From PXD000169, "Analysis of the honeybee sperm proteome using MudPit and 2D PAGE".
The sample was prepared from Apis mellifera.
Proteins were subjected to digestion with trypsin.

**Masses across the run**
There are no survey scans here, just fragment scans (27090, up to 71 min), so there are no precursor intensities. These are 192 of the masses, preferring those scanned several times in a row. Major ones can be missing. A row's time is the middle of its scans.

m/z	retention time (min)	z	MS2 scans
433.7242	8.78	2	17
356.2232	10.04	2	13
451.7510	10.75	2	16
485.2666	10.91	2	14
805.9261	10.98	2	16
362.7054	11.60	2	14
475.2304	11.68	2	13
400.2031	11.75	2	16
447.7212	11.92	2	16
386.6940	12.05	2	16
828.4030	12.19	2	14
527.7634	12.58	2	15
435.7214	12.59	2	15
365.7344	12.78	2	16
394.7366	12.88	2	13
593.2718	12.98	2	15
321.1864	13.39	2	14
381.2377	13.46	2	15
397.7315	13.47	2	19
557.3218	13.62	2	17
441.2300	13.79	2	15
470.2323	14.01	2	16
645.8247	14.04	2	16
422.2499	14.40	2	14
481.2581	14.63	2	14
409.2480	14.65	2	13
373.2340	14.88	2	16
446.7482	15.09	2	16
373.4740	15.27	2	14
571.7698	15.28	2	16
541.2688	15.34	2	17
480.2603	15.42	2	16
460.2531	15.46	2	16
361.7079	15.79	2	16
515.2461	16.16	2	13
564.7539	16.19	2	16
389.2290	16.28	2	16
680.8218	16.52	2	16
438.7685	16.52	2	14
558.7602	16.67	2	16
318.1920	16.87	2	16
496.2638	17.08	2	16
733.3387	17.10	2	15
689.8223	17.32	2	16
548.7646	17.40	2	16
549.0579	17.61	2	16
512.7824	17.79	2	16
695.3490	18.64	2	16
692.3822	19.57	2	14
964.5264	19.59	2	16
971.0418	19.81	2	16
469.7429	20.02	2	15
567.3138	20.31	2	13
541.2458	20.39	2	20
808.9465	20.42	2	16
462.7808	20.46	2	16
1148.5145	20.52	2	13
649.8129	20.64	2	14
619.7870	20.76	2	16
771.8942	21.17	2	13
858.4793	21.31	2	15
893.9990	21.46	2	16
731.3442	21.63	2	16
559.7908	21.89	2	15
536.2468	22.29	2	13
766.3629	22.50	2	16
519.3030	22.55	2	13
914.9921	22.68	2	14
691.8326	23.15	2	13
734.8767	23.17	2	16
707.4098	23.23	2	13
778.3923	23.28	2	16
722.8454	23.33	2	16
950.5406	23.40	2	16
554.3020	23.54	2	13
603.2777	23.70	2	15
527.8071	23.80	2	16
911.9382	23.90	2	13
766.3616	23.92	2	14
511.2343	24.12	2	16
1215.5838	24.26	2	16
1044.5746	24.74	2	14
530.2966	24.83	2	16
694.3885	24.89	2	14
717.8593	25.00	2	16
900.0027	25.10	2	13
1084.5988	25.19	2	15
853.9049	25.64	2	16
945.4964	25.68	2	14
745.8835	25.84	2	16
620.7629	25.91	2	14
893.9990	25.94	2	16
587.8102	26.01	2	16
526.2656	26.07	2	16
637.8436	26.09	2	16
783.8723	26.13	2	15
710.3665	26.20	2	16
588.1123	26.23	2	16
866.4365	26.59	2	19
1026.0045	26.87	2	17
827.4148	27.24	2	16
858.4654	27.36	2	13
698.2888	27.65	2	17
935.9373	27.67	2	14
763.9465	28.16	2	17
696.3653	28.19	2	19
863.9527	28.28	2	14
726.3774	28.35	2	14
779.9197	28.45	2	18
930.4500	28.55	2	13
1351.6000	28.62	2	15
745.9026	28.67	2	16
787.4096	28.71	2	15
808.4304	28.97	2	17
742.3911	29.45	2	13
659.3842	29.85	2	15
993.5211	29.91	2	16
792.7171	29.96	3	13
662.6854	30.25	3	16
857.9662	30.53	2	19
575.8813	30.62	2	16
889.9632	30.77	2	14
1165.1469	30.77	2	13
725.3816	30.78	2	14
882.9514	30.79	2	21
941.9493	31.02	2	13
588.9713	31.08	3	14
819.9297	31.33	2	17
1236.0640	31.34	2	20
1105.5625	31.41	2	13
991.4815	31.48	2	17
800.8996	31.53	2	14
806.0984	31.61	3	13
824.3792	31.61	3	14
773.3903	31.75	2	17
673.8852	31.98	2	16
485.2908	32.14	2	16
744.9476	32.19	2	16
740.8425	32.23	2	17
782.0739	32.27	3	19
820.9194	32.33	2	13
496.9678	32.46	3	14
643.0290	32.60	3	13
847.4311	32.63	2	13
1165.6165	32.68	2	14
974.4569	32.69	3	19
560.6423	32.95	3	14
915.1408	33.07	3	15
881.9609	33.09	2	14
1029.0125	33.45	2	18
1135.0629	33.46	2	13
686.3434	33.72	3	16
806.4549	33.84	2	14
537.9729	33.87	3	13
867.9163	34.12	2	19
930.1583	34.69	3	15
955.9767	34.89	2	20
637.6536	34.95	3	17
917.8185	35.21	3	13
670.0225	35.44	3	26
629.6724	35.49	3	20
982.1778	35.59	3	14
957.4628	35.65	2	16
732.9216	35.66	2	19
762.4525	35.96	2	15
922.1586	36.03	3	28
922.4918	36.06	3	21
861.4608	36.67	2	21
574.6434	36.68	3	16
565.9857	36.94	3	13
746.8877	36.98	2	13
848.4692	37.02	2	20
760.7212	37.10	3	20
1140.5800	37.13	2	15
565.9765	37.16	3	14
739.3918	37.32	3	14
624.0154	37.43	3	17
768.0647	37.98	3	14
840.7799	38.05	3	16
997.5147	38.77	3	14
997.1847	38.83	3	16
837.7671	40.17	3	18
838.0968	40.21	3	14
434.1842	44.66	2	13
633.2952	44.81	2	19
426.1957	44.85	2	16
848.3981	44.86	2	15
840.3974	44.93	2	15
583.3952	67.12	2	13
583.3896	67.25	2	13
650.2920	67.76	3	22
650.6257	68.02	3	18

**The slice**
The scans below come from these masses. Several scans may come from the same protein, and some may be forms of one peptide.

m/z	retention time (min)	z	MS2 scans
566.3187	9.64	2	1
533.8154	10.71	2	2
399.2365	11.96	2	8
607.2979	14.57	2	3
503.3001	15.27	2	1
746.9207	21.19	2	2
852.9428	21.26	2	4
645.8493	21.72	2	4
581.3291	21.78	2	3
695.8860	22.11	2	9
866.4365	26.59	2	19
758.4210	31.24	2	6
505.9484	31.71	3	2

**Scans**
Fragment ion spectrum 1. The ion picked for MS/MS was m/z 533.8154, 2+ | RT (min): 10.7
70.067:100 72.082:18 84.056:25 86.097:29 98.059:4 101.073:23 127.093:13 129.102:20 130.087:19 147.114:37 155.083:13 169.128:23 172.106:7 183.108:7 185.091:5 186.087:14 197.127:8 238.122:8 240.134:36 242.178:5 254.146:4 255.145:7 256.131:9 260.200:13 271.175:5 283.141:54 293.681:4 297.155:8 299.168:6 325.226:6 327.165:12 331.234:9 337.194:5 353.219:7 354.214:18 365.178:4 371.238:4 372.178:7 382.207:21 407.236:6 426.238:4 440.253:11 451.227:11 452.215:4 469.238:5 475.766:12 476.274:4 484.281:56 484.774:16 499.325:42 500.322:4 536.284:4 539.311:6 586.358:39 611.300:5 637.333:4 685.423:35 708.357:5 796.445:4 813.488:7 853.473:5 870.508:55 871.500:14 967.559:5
Potential peptides:
#1 VPGQVSPAALK	99%
From: Uncharacterized protein LOC408660 isoform X2 (408660, A0A7M7R7H5)
Explained peaks: Imm-P 70.067 | y10++ 484.281 | y9+ 870.508 | internal PGQ 283.141 | y5+ 499.325 | y6+ 586.358 | y1+ 147.114 | internal PAA 240.134 | y7+ 685.423 | Imm-L/I 86.097 | Imm-Q 101.073 | b4+ 382.207 | y1-H2O+ 129.102 | y1-NH3+ 130.087 | Imm-V 72.082 | a4+ 354.214 | y10++ M+1 484.774 | internal GQ 186.087 | y9+ M+1 871.500 | internal PG 155.083 | y2+ 260.200 | y10-NH3++ 475.766 | internal SPAA 327.165 | y3+ 331.234 | internal SPA 256.131 | b2+ 197.127 | internal SPA-H2O 238.122 | internal PAAL 353.219 | y8+ 813.488 | y8++ 407.236 | y9-NH3+ 853.473 | y10+ 967.559 | internal PGQVS 469.238 | internal SP 185.091 | b4-NH3+ 365.178 | b3+ 254.146 | y8-NH3+ 796.445 | y10-NH3++ M+1 476.274 | y6++ 293.681 | y5+ M+1 500.322

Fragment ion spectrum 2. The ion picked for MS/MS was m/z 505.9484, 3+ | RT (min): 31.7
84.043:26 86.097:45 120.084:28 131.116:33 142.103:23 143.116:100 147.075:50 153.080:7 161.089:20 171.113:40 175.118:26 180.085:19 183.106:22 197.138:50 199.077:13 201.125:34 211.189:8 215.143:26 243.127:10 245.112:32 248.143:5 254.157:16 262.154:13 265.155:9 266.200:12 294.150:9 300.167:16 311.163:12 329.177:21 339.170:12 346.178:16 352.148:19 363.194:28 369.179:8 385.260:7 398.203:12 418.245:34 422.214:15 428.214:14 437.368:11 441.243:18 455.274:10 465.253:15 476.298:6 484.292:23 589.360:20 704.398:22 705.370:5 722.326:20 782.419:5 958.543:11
Potential peptides:
#1 GIELQSLADLITSR	99%
From: Uncharacterized protein LOC107965231 (LOC107965231, A0A7M7IHL3)
Explained peaks: a2+ 143.116 | Imm-L/I 86.097 | b2+ 171.113 | y3+ 363.194 | y1+ 175.118 | Imm-E-H2O 84.043 | y6+ 704.398 | internal LQS 329.177 | y5+ 589.360 | b3+ 300.167 | y3-NH3+ 346.178 | y2+ 262.154 | y9-NH3+ 958.543 | y4+ 476.298

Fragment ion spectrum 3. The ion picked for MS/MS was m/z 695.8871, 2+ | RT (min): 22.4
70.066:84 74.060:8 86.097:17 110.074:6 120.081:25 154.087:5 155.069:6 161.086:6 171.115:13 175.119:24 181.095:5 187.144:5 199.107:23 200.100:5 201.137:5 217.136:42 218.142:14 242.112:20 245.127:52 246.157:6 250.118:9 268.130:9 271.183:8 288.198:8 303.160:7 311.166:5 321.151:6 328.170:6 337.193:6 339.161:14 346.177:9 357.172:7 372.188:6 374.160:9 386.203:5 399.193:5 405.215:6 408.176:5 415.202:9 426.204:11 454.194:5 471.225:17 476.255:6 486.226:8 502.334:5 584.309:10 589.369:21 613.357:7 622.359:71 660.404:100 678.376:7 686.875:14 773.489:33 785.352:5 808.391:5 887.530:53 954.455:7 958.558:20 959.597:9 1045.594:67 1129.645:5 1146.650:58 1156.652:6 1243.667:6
Potential peptides:
#1 FPTSANIASTLLR	99%
From: Uncharacterized protein LOC408660 isoform X2 (408660, A0A7M7R7H5)
Explained peaks: y6+ 660.404 | Imm-P 70.066 | y12++ 622.359 | y10+ 1045.594 | y11+ 1146.650 | y8+ 887.530 | b2+ 245.127 | a2+ 217.136 | y7+ 773.489 | Imm-F 120.081 | y1+ 175.119 | internal PT 199.107 | y5+ 589.369 | y9+ 958.558 | internal PTSAN 471.225 | Imm-L/I 86.097 | parent-H2O++ 686.875 | a2+ M+1 218.142 | internal PT-CO 171.115 | internal PTSANI 584.309 | b3+ 346.177 | b4-H2O+ 415.202 | b5-H2O+ 486.226 | Imm-T 74.060 | y2+ 288.198 | internal PTSA 357.172 | y12-H2O++ 613.357 | b3-H2O+ 328.170 | y4+ 502.334 | internal PT-H2O 181.095 | internal SANI 386.203

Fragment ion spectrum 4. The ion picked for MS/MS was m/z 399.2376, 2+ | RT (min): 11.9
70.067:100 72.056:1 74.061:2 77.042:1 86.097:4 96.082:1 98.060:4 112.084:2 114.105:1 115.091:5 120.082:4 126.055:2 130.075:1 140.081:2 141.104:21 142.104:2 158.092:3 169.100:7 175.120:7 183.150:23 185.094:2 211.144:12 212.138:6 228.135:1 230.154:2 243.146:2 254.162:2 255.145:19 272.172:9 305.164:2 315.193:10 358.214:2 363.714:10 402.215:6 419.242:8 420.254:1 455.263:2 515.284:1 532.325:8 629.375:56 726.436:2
Potential peptides:
#1 APPLFPR	99%
From: Uncharacterized protein LOC408660 isoform X2 (408660, A0A7M7R7H5)
Explained peaks: Imm-P 70.067 | y5+ 629.375 | internal PL-CO 183.150 | a2+ 141.104 | y2-NH3+ 255.145 | internal PL 211.144 | y6++ 363.714 | y5++ 315.193 | y2+ 272.172 | y4+ 532.325 | y3+ 419.242 | y1+ 175.120 | b2+ 169.100 | y3-NH3+ 402.215 | Imm-L/I 86.097 | Imm-F 120.082 | y1-NH3+ 158.092 | internal PPLF 455.263 | y2-H2O+ 254.162 | internal PLF 358.214 | y6+ 726.436

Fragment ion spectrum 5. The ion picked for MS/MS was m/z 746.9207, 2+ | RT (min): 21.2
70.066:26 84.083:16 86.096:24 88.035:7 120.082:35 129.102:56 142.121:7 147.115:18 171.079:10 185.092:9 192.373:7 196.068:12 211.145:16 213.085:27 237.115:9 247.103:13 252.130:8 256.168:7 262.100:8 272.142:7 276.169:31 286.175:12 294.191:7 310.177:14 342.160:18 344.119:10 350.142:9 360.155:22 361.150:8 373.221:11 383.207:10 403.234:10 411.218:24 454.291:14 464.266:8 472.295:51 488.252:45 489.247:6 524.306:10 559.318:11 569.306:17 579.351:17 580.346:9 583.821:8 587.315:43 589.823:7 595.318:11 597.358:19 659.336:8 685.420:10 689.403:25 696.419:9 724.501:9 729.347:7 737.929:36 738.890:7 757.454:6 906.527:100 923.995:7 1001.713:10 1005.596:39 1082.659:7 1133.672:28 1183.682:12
Potential peptides:
#1 DPFKVPITALTYK	99%
From: Uncharacterized protein LOC408660 isoform X2 (408660, A0A7M7R7H5)
Explained peaks: y8+ 906.527 | y1-H2O+ 129.102 | internal PFKV 472.295 | b4+ 488.252 | b5+ 587.315 | y9+ 1005.596 | parent-H2O++ 737.929 | Imm-F 120.082 | internal FK 276.169 | y10+ 1133.672 | b2+ 213.085 | Imm-P 70.066 | y12++ 689.403 | Imm-L/I 86.096 | y3+ 411.218 | b3+ 360.155 | internal PITALT 597.358 | y1+ 147.115 | b5-H2O+ 569.306 | Imm-K-NH3 84.083 | internal PI 211.145 | y2+ 310.177 | b11+ 1183.682 | internal ITA 286.175 | a5+ 559.318 | internal PFK 373.221 | y4+ 524.306 | a2+ 185.092 | b11-NH3++ 583.821 | b4+ M+1 489.247

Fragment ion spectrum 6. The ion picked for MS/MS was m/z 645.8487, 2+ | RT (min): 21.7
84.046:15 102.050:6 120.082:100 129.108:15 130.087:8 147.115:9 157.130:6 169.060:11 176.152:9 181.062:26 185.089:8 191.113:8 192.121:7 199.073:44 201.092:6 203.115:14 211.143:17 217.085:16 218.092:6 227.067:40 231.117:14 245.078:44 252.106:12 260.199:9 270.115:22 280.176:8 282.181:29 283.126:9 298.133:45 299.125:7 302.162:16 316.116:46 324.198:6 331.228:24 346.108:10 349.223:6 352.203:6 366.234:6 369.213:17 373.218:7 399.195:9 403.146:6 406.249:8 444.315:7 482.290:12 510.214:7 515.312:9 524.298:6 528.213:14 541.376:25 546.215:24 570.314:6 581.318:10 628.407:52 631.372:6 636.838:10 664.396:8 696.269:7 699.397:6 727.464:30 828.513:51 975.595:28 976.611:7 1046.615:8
Potential peptides:
#1 EDAFTVSPLALK	99%
From: Uncharacterized protein LOC408660 isoform X2 (408660, A0A7M7R7H5)
Explained peaks: Imm-F 120.082 | y6+ 628.407 | y8+ 828.513 | b3+ 316.116 | b2+ 245.078 | b2-H2O+ 227.067 | y7+ 727.464 | internal PLA 282.181 | y9+ 975.595 | y5+ 541.376 | b5-H2O+ 546.215 | y3+ 331.228 | internal PL 211.143 | internal SPLA 369.213 | a2+ 217.085 | Imm-E-H2O 84.046 | y11++ 581.318 | parent-H2O++ 636.838 | y10-NH3++ 515.312 | y1+ 147.115 | y2+ 260.199 | y1-NH3+ 130.087 | y8-NH3++ 406.249 | y10+ 1046.615 | internal SP 185.089 | y9+ M+1 976.611 | y4+ 444.315 | a2+ M+1 218.092

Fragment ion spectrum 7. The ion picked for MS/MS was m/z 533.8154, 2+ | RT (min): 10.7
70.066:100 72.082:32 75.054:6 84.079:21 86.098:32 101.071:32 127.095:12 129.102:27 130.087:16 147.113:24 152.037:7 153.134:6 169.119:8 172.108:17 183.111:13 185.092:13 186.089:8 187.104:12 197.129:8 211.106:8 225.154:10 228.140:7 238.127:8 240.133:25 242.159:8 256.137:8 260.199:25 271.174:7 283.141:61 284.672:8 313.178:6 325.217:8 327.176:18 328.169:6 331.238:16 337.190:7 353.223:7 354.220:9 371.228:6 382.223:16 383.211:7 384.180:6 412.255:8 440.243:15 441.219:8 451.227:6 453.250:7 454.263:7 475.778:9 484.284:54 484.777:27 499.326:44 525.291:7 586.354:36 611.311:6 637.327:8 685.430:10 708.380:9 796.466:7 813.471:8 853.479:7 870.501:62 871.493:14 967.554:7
The same precursor as scan 1 and at about the same time. The peaks in common include that scan's y3+, y5+, y6+, y7+, y8+, y9+, y10+ and y10++.
Potential peptides:
#1 VPGQVSPAALK	99%
From: Uncharacterized protein LOC408660 isoform X2 (408660, A0A7M7R7H5)
Explained peaks: Imm-P 70.066 | y9+ 870.501 | internal PGQ 283.141 | y10++ 484.284 | y5+ 499.326 | y6+ 586.354 | Imm-L/I 86.098 | Imm-Q 101.071 | Imm-V 72.082 | y10++ M+1 484.777 | y1-H2O+ 129.102 | y2+ 260.199 | internal PAA 240.133 | y1+ 147.113 | Imm-K-NH3 84.079 | y3+ 331.238 | y1-NH3+ 130.087 | b4+ 382.223 | y9+ M+1 871.493 | internal SP 185.092 | y7+ 685.430 | y10-NH3++ 475.778 | a4+ 354.220 | y6-H2O++ 284.672 | internal GQ 186.089 | y8+ 813.471 | b2+ 197.129 | y10+ 967.554 | y9-NH3+ 853.479 | internal QV 228.140 | y8-NH3+ 796.466 | internal PAAL 353.223 | parent-NH3++ 525.291

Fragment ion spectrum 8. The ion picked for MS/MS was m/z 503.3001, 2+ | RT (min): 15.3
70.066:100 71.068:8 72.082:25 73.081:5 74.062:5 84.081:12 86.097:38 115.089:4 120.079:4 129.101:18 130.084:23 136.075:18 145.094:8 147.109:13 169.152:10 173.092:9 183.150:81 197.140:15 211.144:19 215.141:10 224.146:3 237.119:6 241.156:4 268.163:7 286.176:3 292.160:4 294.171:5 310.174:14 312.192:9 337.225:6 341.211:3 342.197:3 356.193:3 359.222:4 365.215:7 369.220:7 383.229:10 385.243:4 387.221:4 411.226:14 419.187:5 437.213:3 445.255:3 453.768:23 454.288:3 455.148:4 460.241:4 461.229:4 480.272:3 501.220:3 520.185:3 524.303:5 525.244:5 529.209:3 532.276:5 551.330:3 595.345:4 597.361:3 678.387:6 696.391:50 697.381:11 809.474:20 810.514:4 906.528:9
Relative to scan 5, the neutral mass is about 487.24 Da lighter. Recurring here: scan 5's y2+, y3+, y4+ and y8+.
Potential peptides:
#1 VPITALTYK	99%
From: Uncharacterized protein LOC408660 isoform X2 (408660, A0A7M7R7H5)
Explained peaks: Imm-P 70.066 | internal PI-CO 183.150 | y6+ 696.391 | Imm-L/I 86.097 | Imm-V 72.082 | y1-NH3+ 130.084 | y8++ 453.768 | y7+ 809.474 | internal PI 211.144 | y1-H2O+ 129.101 | Imm-Y 136.075 | y2+ 310.174 | y3+ 411.226 | y1+ 147.109 | Imm-K-NH3 84.081 | internal IT 215.141 | internal PITA 383.229 | internal PIT 312.192 | y8+ 906.528 | internal TA 173.092 | Imm-P M+1 71.068 | internal TA-CO 145.094 | internal ITA-H2O 268.163 | y6-H2O+ 678.387 | y4+ 524.303 | Imm-T 74.062 | y2-H2O+ 292.160 | internal TALT 387.221 | y5+ 595.345 | internal PITALT 597.361 | y8-NH3++ 445.255 | internal ITA 286.176

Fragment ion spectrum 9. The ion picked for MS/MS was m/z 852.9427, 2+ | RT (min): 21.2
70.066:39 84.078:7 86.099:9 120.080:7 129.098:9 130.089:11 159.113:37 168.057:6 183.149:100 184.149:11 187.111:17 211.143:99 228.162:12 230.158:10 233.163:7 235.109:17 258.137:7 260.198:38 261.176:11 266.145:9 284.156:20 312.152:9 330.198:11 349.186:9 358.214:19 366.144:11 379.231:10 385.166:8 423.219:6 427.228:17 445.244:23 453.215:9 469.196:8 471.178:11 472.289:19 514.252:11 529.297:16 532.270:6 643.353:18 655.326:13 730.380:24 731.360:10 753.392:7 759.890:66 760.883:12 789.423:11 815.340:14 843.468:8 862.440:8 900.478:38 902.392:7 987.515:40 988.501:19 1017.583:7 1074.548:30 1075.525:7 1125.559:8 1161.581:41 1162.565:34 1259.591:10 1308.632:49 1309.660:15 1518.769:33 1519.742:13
Potential peptides:
#1 SVPLFSSSGLSGGGPDIK	99%
From: Uncharacterized protein LOC107965231 (LOC107965231, A0A7M7IHL3)
Explained peaks: internal PL-CO 183.149 | internal PL 211.143 | y16++ 759.890 | y14+ 1308.632 | y13+ 1161.581 | y11+ 987.515 | Imm-P 70.066 | y10+ 900.478 | y2+ 260.198 | a2+ 159.113 | y16+ 1518.769 | y12+ 1074.548 | y8+ 730.380 | internal PLFS 445.244 | b3+ 284.156 | y4+ 472.289 | internal PLF 358.214 | y7+ 643.353 | internal FS 235.109 | b2+ 187.111 | y5+ 529.297 | internal PL-CO M+1 184.149 | y1-NH3+ 130.089 | b4-H2O+ 379.231 | b3-H2O+ 266.145 | Imm-L/I 86.099 | b9+ 862.440 | y9+ 843.468 | Imm-F 120.080

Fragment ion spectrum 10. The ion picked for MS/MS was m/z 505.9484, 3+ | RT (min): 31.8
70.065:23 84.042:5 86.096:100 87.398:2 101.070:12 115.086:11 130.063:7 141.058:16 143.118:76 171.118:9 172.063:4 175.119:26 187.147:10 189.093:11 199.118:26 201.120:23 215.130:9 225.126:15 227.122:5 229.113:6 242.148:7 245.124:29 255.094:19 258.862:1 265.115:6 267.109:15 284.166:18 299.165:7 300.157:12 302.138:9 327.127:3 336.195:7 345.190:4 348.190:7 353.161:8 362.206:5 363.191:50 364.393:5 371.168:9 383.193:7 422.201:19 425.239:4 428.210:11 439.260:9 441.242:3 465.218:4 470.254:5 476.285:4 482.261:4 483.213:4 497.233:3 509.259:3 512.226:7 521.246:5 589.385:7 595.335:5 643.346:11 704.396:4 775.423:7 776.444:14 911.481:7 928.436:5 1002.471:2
The same precursor as scan 2 and at about the same time. Recurring here: scan 2's b2+, y1+, y3+ and y6+.
Potential peptides:
#1 GIELQSLADLITSR	99%
From: Uncharacterized protein LOC107965231 (LOC107965231, A0A7M7IHL3)
Explained peaks: Imm-L/I 86.096 | a2+ 143.118 | y3+ 363.191 | y2-NH3+ 245.124 | y1+ 175.119 | internal SL 201.120 | Imm-Q 101.070 | b3+ 300.157 | b2+ 171.118 | internal LQ 242.148 | y5+ 589.385 | y7+ 775.423 | Imm-E-H2O 84.042 | y3-H2O+ 345.190 | y6+ 704.396 | y4+ 476.285

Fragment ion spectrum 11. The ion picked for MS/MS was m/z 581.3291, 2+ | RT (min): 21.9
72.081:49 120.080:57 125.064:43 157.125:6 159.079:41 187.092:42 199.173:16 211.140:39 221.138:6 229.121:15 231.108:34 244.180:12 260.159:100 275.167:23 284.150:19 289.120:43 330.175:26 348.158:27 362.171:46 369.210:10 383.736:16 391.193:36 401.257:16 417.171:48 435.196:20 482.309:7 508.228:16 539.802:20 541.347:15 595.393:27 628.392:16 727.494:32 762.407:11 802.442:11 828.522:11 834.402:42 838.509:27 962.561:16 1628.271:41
Potential peptides:
#1 DAFTVSPLALK	85%
From: Uncharacterized protein LOC408660 isoform X2 (408660, A0A7M7R7H5)
Explained peaks: Imm-F 120.080 | Imm-V 72.081 | b4-H2O+ 417.171 | a2+ 159.079 | y7+ 727.494 | b4+ 435.196 | y6+ 628.392 | y8+ 828.522 | internal SPLA 369.210

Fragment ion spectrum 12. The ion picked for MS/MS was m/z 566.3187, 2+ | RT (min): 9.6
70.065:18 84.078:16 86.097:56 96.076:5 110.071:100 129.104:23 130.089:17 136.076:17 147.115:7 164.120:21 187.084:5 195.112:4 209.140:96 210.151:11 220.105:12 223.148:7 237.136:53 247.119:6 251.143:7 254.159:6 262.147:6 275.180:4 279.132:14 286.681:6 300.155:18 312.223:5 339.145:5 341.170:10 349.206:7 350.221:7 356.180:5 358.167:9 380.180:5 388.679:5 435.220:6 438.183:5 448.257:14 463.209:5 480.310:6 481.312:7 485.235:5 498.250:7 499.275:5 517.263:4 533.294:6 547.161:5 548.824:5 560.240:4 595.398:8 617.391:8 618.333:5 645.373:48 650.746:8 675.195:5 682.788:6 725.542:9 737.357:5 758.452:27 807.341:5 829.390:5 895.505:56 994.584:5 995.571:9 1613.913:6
Potential peptides:
#1 HVHILPRPY	90%
From: Uncharacterized protein LOC408660 isoform X2 (408660, A0A7M7R7H5)
Explained peaks: Imm-H 110.071 | a2+ 209.140 | y7+ 895.505 | Imm-L/I 86.097 | b2+ 237.136 | y5+ 645.373 | y6+ 758.452 | Imm-P 70.065 | Imm-Y 136.076 | y7++ 448.257 | y2+ 279.132 | b6++ 349.206 | internal VHI 350.221 | y3+ 435.220 | internal PR 254.159 | b3-H2O+ 356.180 | y8+ 994.584

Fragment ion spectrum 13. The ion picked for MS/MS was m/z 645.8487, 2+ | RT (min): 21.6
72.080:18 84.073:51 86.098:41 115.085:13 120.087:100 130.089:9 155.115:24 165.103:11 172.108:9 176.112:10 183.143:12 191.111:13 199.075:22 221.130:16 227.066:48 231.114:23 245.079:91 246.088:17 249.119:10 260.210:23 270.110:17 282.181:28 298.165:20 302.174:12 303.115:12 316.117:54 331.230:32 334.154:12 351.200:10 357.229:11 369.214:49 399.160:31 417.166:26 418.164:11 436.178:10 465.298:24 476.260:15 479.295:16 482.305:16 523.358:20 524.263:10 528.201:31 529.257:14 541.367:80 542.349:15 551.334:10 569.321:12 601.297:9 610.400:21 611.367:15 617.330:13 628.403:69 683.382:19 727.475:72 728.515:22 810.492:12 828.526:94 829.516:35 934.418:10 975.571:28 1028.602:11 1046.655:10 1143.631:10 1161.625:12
Same precursor as scan 6 and at about the same time. Shared peaks include scan 6's b2+, b3+, y3+, y5+, y6+, y7+ and y8+.
Potential peptides:
#1 EDAFTVSPLALK	99%
From: Uncharacterized protein LOC408660 isoform X2 (408660, A0A7M7R7H5)
Explained peaks: y8+ 828.526 | b2+ 245.079 | y5+ 541.367 | y7+ 727.475 | y6+ 628.403 | b3+ 316.117 | internal SPLA 369.214 | b2-H2O+ 227.066 | Imm-L/I 86.098 | y8+ M+1 829.516 | y3+ 331.230 | internal PLA 282.181 | y9+ 975.571 | internal FT-H2O 231.114 | y6-H2O+ 610.400 | Imm-V 72.080 | internal FT-CO 221.130 | y9-H2O++ 479.295 | y6-NH3+ 611.367 | y8-H2O+ 810.492 | y11+ 1161.625 | y10-H2O+ 1028.602 | y11-H2O+ 1143.631 | y10+ 1046.655 | internal FT 249.119 | y1-NH3+ 130.089

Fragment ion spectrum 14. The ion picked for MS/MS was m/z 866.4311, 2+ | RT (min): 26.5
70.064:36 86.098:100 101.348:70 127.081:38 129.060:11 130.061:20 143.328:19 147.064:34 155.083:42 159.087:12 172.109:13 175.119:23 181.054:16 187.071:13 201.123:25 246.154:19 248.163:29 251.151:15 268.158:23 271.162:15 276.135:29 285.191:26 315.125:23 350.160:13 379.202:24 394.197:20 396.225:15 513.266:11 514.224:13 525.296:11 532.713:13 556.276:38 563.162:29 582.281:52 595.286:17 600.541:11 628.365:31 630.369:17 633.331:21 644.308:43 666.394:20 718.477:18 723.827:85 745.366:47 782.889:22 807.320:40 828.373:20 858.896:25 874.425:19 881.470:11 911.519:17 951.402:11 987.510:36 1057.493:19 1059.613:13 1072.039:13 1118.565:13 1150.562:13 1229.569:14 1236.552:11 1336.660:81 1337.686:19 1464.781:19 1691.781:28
Potential peptides:
#1 GPLQWYLEDEIAAAR	99%
From: Uncharacterized protein LOC107965231 (LOC107965231, A0A7M7IHL3)
Explained peaks: Imm-L/I 86.098 | y12-H2O++ 723.827 | y11+ 1336.660 | b5+ 582.281 | b6+ 745.366 | b2+ 155.083 | Imm-P 70.064 | b8+ 987.510 | b4-NH3+ 379.202 | y1+ 175.119 | b3+ 268.158 | y2+ 246.154 | y8+ 874.425 | y6+ 630.369 | b4+ 396.225 | y10+ 1150.562

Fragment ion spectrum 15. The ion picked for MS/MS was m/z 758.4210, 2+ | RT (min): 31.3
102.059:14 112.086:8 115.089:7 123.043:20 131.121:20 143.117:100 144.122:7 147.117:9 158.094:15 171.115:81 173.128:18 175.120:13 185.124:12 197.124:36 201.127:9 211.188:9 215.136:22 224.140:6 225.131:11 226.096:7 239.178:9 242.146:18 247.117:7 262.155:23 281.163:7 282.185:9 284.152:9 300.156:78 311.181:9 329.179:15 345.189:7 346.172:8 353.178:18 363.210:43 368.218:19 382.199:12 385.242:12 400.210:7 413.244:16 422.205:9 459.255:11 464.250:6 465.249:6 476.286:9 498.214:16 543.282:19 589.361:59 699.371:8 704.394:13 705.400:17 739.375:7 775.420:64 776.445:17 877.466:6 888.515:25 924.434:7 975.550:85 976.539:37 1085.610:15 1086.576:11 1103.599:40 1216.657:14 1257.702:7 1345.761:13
The same neutral mass as scan 2, at another charge and at about the same time. The peaks in common include scan 2's b2+, y1+, y2+, y4+, y5+ and y6+.
Potential peptides:
#1 GIELQSLADLITSR	99%
From: Uncharacterized protein LOC107965231 (LOC107965231, A0A7M7IHL3)
Explained peaks: a2+ 143.117 | y9+ 975.550 | b2+ 171.115 | b3+ 300.156 | y7+ 775.420 | y5+ 589.361 | y3+ 363.210 | y10+ 1103.599 | y9+ M+1 976.539 | y8+ 888.515 | y2+ 262.155 | internal IT 215.136 | y10-H2O++ 543.282 | internal LQ 242.146 | internal SL-CO 173.128 | b4+ 413.244 | internal LQS 329.179 | y10-H2O+ 1085.610 | y1-NH3+ 158.094 | y11+ 1216.657 | y12+ 1345.761 | y1+ 175.120 | y6+ 704.394 | a4+ 385.242 | y4-NH3+ 459.255 | y10-NH3+ 1086.576 | y4+ 476.286 | internal SL 201.127 | y3-NH3+ 346.172 | Imm-R-NH3 112.086 | a2+ M+1 144.122 | y3-H2O+ 345.189

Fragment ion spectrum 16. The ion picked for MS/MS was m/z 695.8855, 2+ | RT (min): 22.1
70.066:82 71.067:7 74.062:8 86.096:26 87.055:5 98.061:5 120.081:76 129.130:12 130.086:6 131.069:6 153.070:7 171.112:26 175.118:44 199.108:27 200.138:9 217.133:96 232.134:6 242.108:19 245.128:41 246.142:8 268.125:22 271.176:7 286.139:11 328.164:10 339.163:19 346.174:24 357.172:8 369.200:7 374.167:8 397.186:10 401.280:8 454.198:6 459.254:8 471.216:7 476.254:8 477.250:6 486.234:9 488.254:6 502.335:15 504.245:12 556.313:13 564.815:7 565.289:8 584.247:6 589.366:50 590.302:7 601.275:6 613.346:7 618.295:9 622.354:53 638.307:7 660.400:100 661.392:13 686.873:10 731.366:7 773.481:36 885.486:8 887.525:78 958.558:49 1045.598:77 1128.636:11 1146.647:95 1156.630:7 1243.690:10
The same precursor as scan 3 and at about the same time. Shared peaks include that scan's y5+, y6+, y7+, y8+, y9+, y10+, y11+ and y12++.
Potential peptides:
#1 FPTSANIASTLLR	99%
From: Uncharacterized protein LOC408660 isoform X2 (408660, A0A7M7R7H5)
Explained peaks: y6+ 660.400 | a2+ 217.133 | y11+ 1146.647 | Imm-P 70.066 | y8+ 887.525 | y10+ 1045.598 | Imm-F 120.081 | y12++ 622.354 | y5+ 589.366 | y9+ 958.558 | y1+ 175.118 | b2+ 245.128 | y7+ 773.481 | internal PT 199.108 | internal PT-CO 171.112 | Imm-L/I 86.096 | b3+ 346.174 | internal PTS-H2O 268.125 | y4+ 502.335 | y6+ M+1 661.392 | b5+ 504.245 | internal PTS 286.139 | y11-H2O+ 1128.636 | parent-H2O++ 686.873 | b3-H2O+ 328.164 | y12+ 1243.690 | b6+ 618.295 | b5-H2O+ 486.234 | Imm-T 74.062 | a5+ 476.254 | internal TSAN 374.167 | internal PTSA 357.172 | y3+ 401.280 | y11-H2O++ 564.815 | internal PTSAN 471.216 | y2-NH3+ 271.176 | y12-H2O++ 613.346 | Imm-P M+1 71.067 | b7+ 731.366 | Imm-N 87.055

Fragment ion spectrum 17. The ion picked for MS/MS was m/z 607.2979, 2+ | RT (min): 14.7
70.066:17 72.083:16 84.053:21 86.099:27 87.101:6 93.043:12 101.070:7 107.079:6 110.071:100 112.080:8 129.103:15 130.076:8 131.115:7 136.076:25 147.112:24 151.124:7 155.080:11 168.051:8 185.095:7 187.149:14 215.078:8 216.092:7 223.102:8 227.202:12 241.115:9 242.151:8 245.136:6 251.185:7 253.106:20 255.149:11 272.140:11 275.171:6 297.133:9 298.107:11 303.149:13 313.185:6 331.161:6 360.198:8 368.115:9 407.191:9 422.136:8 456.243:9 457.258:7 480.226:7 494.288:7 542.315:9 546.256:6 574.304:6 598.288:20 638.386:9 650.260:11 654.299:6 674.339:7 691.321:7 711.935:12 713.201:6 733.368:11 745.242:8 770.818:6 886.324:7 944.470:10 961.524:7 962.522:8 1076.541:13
Potential peptides:
#1 HDDILNFSPR	80%
From: Uncharacterized protein LOC107965231 (LOC107965231, A0A7M7IHL3), if the peptide is right
Explained peaks: Imm-H 110.071 | Imm-L/I 86.099 | parent-H2O++ 598.288 | Imm-P 70.066 | y9+ 1076.541 | y2-NH3+ 255.149 | y8-NH3+ 944.470 | b3+ 368.115 | internal DILN 456.243 | y8+ M+1 962.522 | b6-NH3+ 691.321 | y8+ 961.524 | Imm-L/I M+1 87.101

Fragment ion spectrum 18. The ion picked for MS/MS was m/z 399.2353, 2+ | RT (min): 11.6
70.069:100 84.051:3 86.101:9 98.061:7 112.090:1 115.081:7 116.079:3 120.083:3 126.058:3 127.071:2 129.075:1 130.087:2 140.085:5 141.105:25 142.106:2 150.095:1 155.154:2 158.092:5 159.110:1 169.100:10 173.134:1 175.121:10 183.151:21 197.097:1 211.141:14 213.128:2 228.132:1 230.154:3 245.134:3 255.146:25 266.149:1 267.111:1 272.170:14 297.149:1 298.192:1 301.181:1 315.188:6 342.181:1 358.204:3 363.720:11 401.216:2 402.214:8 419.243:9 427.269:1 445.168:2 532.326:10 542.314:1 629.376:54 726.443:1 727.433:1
Same precursor as scan 4 and at about the same time. Recurring here: scan 4's y1+, y2+, y3+, y4+, y5+, y5++, y6+ and y6++.
Potential peptides:
#1 APPLFPR	99%
From: Uncharacterized protein LOC408660 isoform X2 (408660, A0A7M7R7H5)
Explained peaks: y5+ 629.376 | a2+ 141.105 | y2-NH3+ 255.146 | internal PL-CO 183.151 | y2+ 272.170 | internal PL 211.141 | y6++ 363.720 | y4+ 532.326 | y1+ 175.121 | b2+ 169.100 | y3+ 419.243 | y3-NH3+ 402.214 | y5++ 315.188 | y1-NH3+ 158.092 | Imm-F 120.083 | internal FP 245.134 | a2+ M+1 142.106 | y6+ 726.443 | Imm-R-NH3 112.090 | b3+ 266.149

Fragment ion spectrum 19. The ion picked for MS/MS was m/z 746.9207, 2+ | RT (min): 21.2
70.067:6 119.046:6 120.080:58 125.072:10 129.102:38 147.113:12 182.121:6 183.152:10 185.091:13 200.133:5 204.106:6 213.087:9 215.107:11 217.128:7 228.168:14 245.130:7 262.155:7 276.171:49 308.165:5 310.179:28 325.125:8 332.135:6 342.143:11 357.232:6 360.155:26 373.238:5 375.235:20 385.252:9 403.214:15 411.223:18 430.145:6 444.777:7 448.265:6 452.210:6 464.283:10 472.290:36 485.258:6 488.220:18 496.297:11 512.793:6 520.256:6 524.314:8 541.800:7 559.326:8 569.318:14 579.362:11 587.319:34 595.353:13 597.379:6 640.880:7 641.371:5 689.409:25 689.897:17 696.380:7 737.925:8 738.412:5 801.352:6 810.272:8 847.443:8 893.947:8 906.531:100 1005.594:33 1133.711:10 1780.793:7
The same precursor as scan 5 and at about the same time. The peaks in common include that scan's b5+, y1+, y2+, y3+, y4+, y8+, y9+ and y12++.
Potential peptides:
#1 DPFKVPITALTYK	99%
From: Uncharacterized protein LOC408660 isoform X2 (408660, A0A7M7R7H5)
Explained peaks: y8+ 906.531 | Imm-F 120.080 | internal FK 276.171 | y1-H2O+ 129.102 | internal PFKV 472.290 | b5+ 587.319 | y9+ 1005.594 | y2+ 310.179 | b3+ 360.155 | y12++ 689.409 | internal FKV 375.235 | y3+ 411.223 | b5-H2O+ 569.318 | internal KV 228.168 | a2+ 185.091 | y5+ 595.353 | y1+ 147.113 | b3-H2O+ 342.143 | y10+ 1133.711 | b2+ 213.087 | y4+ 524.314 | a5+ 559.326 | parent-H2O++ 737.925 | internal PF 245.130 | y8-H2O++ 444.777 | y11++ 640.880 | b10++ 541.800 | y6+ 696.380 | b9++ 485.258 | Imm-P 70.067 | y11++ M+1 641.371 | parent-NH3++ 738.412

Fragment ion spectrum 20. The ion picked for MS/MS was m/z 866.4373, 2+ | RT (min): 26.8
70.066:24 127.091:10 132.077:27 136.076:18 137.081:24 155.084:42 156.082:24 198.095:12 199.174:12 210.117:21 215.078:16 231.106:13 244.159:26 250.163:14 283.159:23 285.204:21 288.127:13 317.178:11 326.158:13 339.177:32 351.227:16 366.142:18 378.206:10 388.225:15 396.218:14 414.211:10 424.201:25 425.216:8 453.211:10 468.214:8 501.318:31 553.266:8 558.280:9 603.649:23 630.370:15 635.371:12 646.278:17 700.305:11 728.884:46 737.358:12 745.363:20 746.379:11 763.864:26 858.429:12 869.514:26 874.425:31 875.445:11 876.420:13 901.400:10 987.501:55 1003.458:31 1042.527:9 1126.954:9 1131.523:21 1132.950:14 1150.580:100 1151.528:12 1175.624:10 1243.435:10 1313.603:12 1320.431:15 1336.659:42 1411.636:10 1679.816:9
The same precursor as scan 14 and at about the same time. Recurring here: that scan's b2+, b4+, b6+, b8+, y6+, y8+, y10+ and y11+.
Potential peptides:
#1 GPLQWYLEDEIAAAR	99%
From: Uncharacterized protein LOC107965231 (LOC107965231, A0A7M7IHL3)
Explained peaks: y10+ 1150.580 | b8+ 987.501 | b2+ 155.084 | y11+ 1336.659 | y5+ 501.318 | y8+ 874.425 | Imm-P 70.066 | b6+ 745.363 | Imm-Y 136.076 | y4+ 388.225 | y6+ 630.370 | b3-H2O+ 250.163 | b4+ 396.218 | b7+ 858.429 | b6+ M+1 746.379 | a2+ 127.091 | b4-H2O+ 378.206

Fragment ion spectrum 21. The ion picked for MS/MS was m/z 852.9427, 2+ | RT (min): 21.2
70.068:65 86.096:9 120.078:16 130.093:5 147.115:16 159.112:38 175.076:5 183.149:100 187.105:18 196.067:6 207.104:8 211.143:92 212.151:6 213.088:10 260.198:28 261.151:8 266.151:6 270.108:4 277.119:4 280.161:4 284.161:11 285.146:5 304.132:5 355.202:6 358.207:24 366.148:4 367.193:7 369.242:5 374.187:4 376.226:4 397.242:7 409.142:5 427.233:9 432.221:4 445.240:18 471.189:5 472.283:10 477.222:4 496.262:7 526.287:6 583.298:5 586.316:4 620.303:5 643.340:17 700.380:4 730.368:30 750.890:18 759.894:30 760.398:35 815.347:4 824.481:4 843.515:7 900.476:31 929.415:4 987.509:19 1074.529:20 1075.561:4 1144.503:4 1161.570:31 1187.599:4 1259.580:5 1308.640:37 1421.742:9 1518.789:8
The same precursor as scan 9 and at about the same time. Recurring here: that scan's y8+, y10+, y11+, y12+, y13+, y14+, y16+ and y16++.
Potential peptides:
#1 SVPLFSSSGLSGGGPDIK	99%
From: Uncharacterized protein LOC107965231 (LOC107965231, A0A7M7IHL3)
Explained peaks: internal PL-CO 183.149 | internal PL 211.143 | Imm-P 70.068 | a2+ 159.112 | y14+ 1308.640 | y16++ M+1 760.398 | y10+ 900.476 | y13+ 1161.570 | y16++ 759.894 | y8+ 730.368 | y2+ 260.198 | y3-NH3+ 358.207 | y12+ 1074.529 | y11+ 987.509 | internal PLFS 445.240 | b2+ 187.105 | y16-H2O++ 750.890 | y7+ 643.340 | y1+ 147.115 | Imm-F 120.078 | b3+ 284.161 | internal PD 213.088 | y4+ 472.283 | Imm-L/I 86.096 | y15+ 1421.742 | y16+ 1518.789 | b4+ 397.242 | b3-H2O+ 266.151 | b5-H2O+ 526.287 | b7-H2O+ 700.380 | internal GPD 270.108 | y6+ 586.316

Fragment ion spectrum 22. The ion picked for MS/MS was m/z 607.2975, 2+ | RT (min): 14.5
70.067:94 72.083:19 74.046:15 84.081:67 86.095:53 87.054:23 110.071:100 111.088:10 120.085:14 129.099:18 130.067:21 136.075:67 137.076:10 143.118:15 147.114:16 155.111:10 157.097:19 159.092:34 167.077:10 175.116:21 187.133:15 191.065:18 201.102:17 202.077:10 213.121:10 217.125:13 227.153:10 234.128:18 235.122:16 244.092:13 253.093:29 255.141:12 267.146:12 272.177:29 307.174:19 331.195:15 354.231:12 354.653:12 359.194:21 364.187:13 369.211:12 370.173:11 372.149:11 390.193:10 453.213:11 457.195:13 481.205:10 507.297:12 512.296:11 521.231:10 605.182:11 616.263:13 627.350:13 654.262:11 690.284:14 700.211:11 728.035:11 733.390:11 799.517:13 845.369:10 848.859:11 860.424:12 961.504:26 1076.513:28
Potential peptides:
#1 HDDILNFSPR	99%
From: Uncharacterized protein LOC107965231 (LOC107965231, A0A7M7IHL3)
Explained peaks: Imm-H 110.071 | Imm-P 70.067 | Imm-L/I 86.095 | b2+ 253.093 | y2+ 272.177 | y9+ 1076.513 | y8+ 961.504 | Imm-N 87.054 | y1+ 175.116 | y3+ 359.194 | y2-NH3+ 255.141 | b6++ 354.653 | y6+ 733.390 | b4+ 481.205

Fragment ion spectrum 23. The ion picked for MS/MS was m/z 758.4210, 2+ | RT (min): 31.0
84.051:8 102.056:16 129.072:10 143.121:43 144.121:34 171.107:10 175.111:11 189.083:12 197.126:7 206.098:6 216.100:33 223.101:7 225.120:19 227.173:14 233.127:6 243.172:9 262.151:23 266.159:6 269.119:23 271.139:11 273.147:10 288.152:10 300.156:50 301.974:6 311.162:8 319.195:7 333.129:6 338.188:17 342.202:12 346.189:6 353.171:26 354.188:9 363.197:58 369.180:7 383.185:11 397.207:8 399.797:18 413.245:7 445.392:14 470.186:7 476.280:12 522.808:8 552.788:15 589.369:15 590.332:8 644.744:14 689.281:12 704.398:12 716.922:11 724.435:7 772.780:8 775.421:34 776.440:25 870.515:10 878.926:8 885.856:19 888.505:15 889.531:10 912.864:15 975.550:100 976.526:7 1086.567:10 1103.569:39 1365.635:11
Same precursor as scan 15 and at about the same time. Recurring here: that scan's b4+, y2+, y4+, y5+, y6+, y7+, y8+ and y9+.
Potential peptides:
#1 GIELQSLADLITSR	99%
From: Uncharacterized protein LOC107965231 (LOC107965231, A0A7M7IHL3)
Explained peaks: y9+ 975.550 | y3+ 363.197 | b3+ 300.156 | a2+ 143.121 | y10+ 1103.569 | y7+ 775.421 | internal QS 216.100 | y2+ 262.151 | Imm-E 102.056 | y8+ 888.505 | y5+ 589.369 | internal LI 227.173 | internal TS 189.083 | y6+ 704.398 | internal DLI 342.202 | y4+ 476.280 | y8-H2O+ 870.515 | b2+ 171.107 | y10-NH3+ 1086.567 | b4+ 413.245

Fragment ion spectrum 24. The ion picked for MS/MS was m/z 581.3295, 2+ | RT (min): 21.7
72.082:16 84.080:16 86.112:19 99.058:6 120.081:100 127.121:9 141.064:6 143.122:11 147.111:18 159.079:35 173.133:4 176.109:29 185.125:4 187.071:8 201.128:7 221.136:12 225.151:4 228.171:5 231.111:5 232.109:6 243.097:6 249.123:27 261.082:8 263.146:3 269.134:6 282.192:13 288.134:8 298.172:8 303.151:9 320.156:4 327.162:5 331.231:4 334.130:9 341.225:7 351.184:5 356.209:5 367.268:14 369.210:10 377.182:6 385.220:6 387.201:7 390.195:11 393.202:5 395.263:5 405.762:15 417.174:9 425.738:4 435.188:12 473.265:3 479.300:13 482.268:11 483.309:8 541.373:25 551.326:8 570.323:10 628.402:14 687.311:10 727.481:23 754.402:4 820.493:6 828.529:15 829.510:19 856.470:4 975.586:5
The same precursor as scan 11 and at about the same time. Recurring here: that scan's b4+, y6+, y7+ and y8+.
Potential peptides:
#1 DAFTVSPLALK	99%
From: Uncharacterized protein LOC408660 isoform X2 (408660, A0A7M7R7H5)
Explained peaks: Imm-F 120.081 | a2+ 159.079 | internal FT 249.123 | y5+ 541.373 | y7+ 727.481 | y1+ 147.111 | Imm-V 72.082 | Imm-K-NH3 84.080 | y8-H2O++ 405.762 | y8+ 828.529 | y6+ 628.402 | y9-H2O++ 479.300 | b4+ 435.188 | internal SPLA 369.210 | b3+ 334.130 | b4-H2O+ 417.174 | b2+ 187.071 | internal SPL 298.172 | y9+ 975.586 | internal FT-H2O 231.111 | internal PLAL 395.263 | internal AFT 320.156 | y3+ 331.231 | internal LA 185.125

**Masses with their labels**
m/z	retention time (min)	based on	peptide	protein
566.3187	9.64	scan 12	HVHILPRPY	Uncharacterized protein LOC408660 isoform X2 (A0A7M7R7H5)
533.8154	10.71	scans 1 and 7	VPGQVSPAALK	Uncharacterized protein LOC408660 isoform X2 (A0A7M7R7H5)
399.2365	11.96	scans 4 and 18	APPLFPR	Uncharacterized protein LOC408660 isoform X2 (A0A7M7R7H5)
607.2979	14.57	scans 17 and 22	HDDILNFSPR	Uncharacterized protein LOC107965231 (A0A7M7IHL3)
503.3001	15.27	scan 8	VPITALTYK	Uncharacterized protein LOC408660 isoform X2 (A0A7M7R7H5)
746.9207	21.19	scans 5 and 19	DPFKVPITALTYK	Uncharacterized protein LOC408660 isoform X2 (A0A7M7R7H5)
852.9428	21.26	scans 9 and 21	SVPLFSSSGLSGGGPDIK	Uncharacterized protein LOC107965231 (A0A7M7IHL3)
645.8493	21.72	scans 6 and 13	EDAFTVSPLALK	Uncharacterized protein LOC408660 isoform X2 (A0A7M7R7H5)
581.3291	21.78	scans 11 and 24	DAFTVSPLALK	Uncharacterized protein LOC408660 isoform X2 (A0A7M7R7H5)
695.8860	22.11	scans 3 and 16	FPTSANIASTLLR	Uncharacterized protein LOC408660 isoform X2 (A0A7M7R7H5)
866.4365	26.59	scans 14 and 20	GPLQWYLEDEIAAAR	Uncharacterized protein LOC107965231 (A0A7M7IHL3)
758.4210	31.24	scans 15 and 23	GIELQSLADLITSR	Uncharacterized protein LOC107965231 (A0A7M7IHL3)
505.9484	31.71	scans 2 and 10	GIELQSLADLITSR	Uncharacterized protein LOC107965231 (A0A7M7IHL3)

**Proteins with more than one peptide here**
- Scans 1, 3, 4, 5, 6, 7, 8, 11, 12, 13, 16, 18, 19 and 24: 8 peptides of Uncharacterized protein LOC408660 isoform X2 (408660, A0A7M7R7H5). These scans cover residues 34-42, 75-81, 112-124, 215-227, 249-259 and 285-296 of its 313 residues.
- Scans 2, 9, 10, 14, 15, 20, 21, 22 and 23: 4 peptides of Uncharacterized protein LOC107965231 (LOC107965231, A0A7M7IHL3). These scans cover residues 43-60, 66-75, 107-120 and 124-138 of its 180 residues. Scan 17 may belong here too.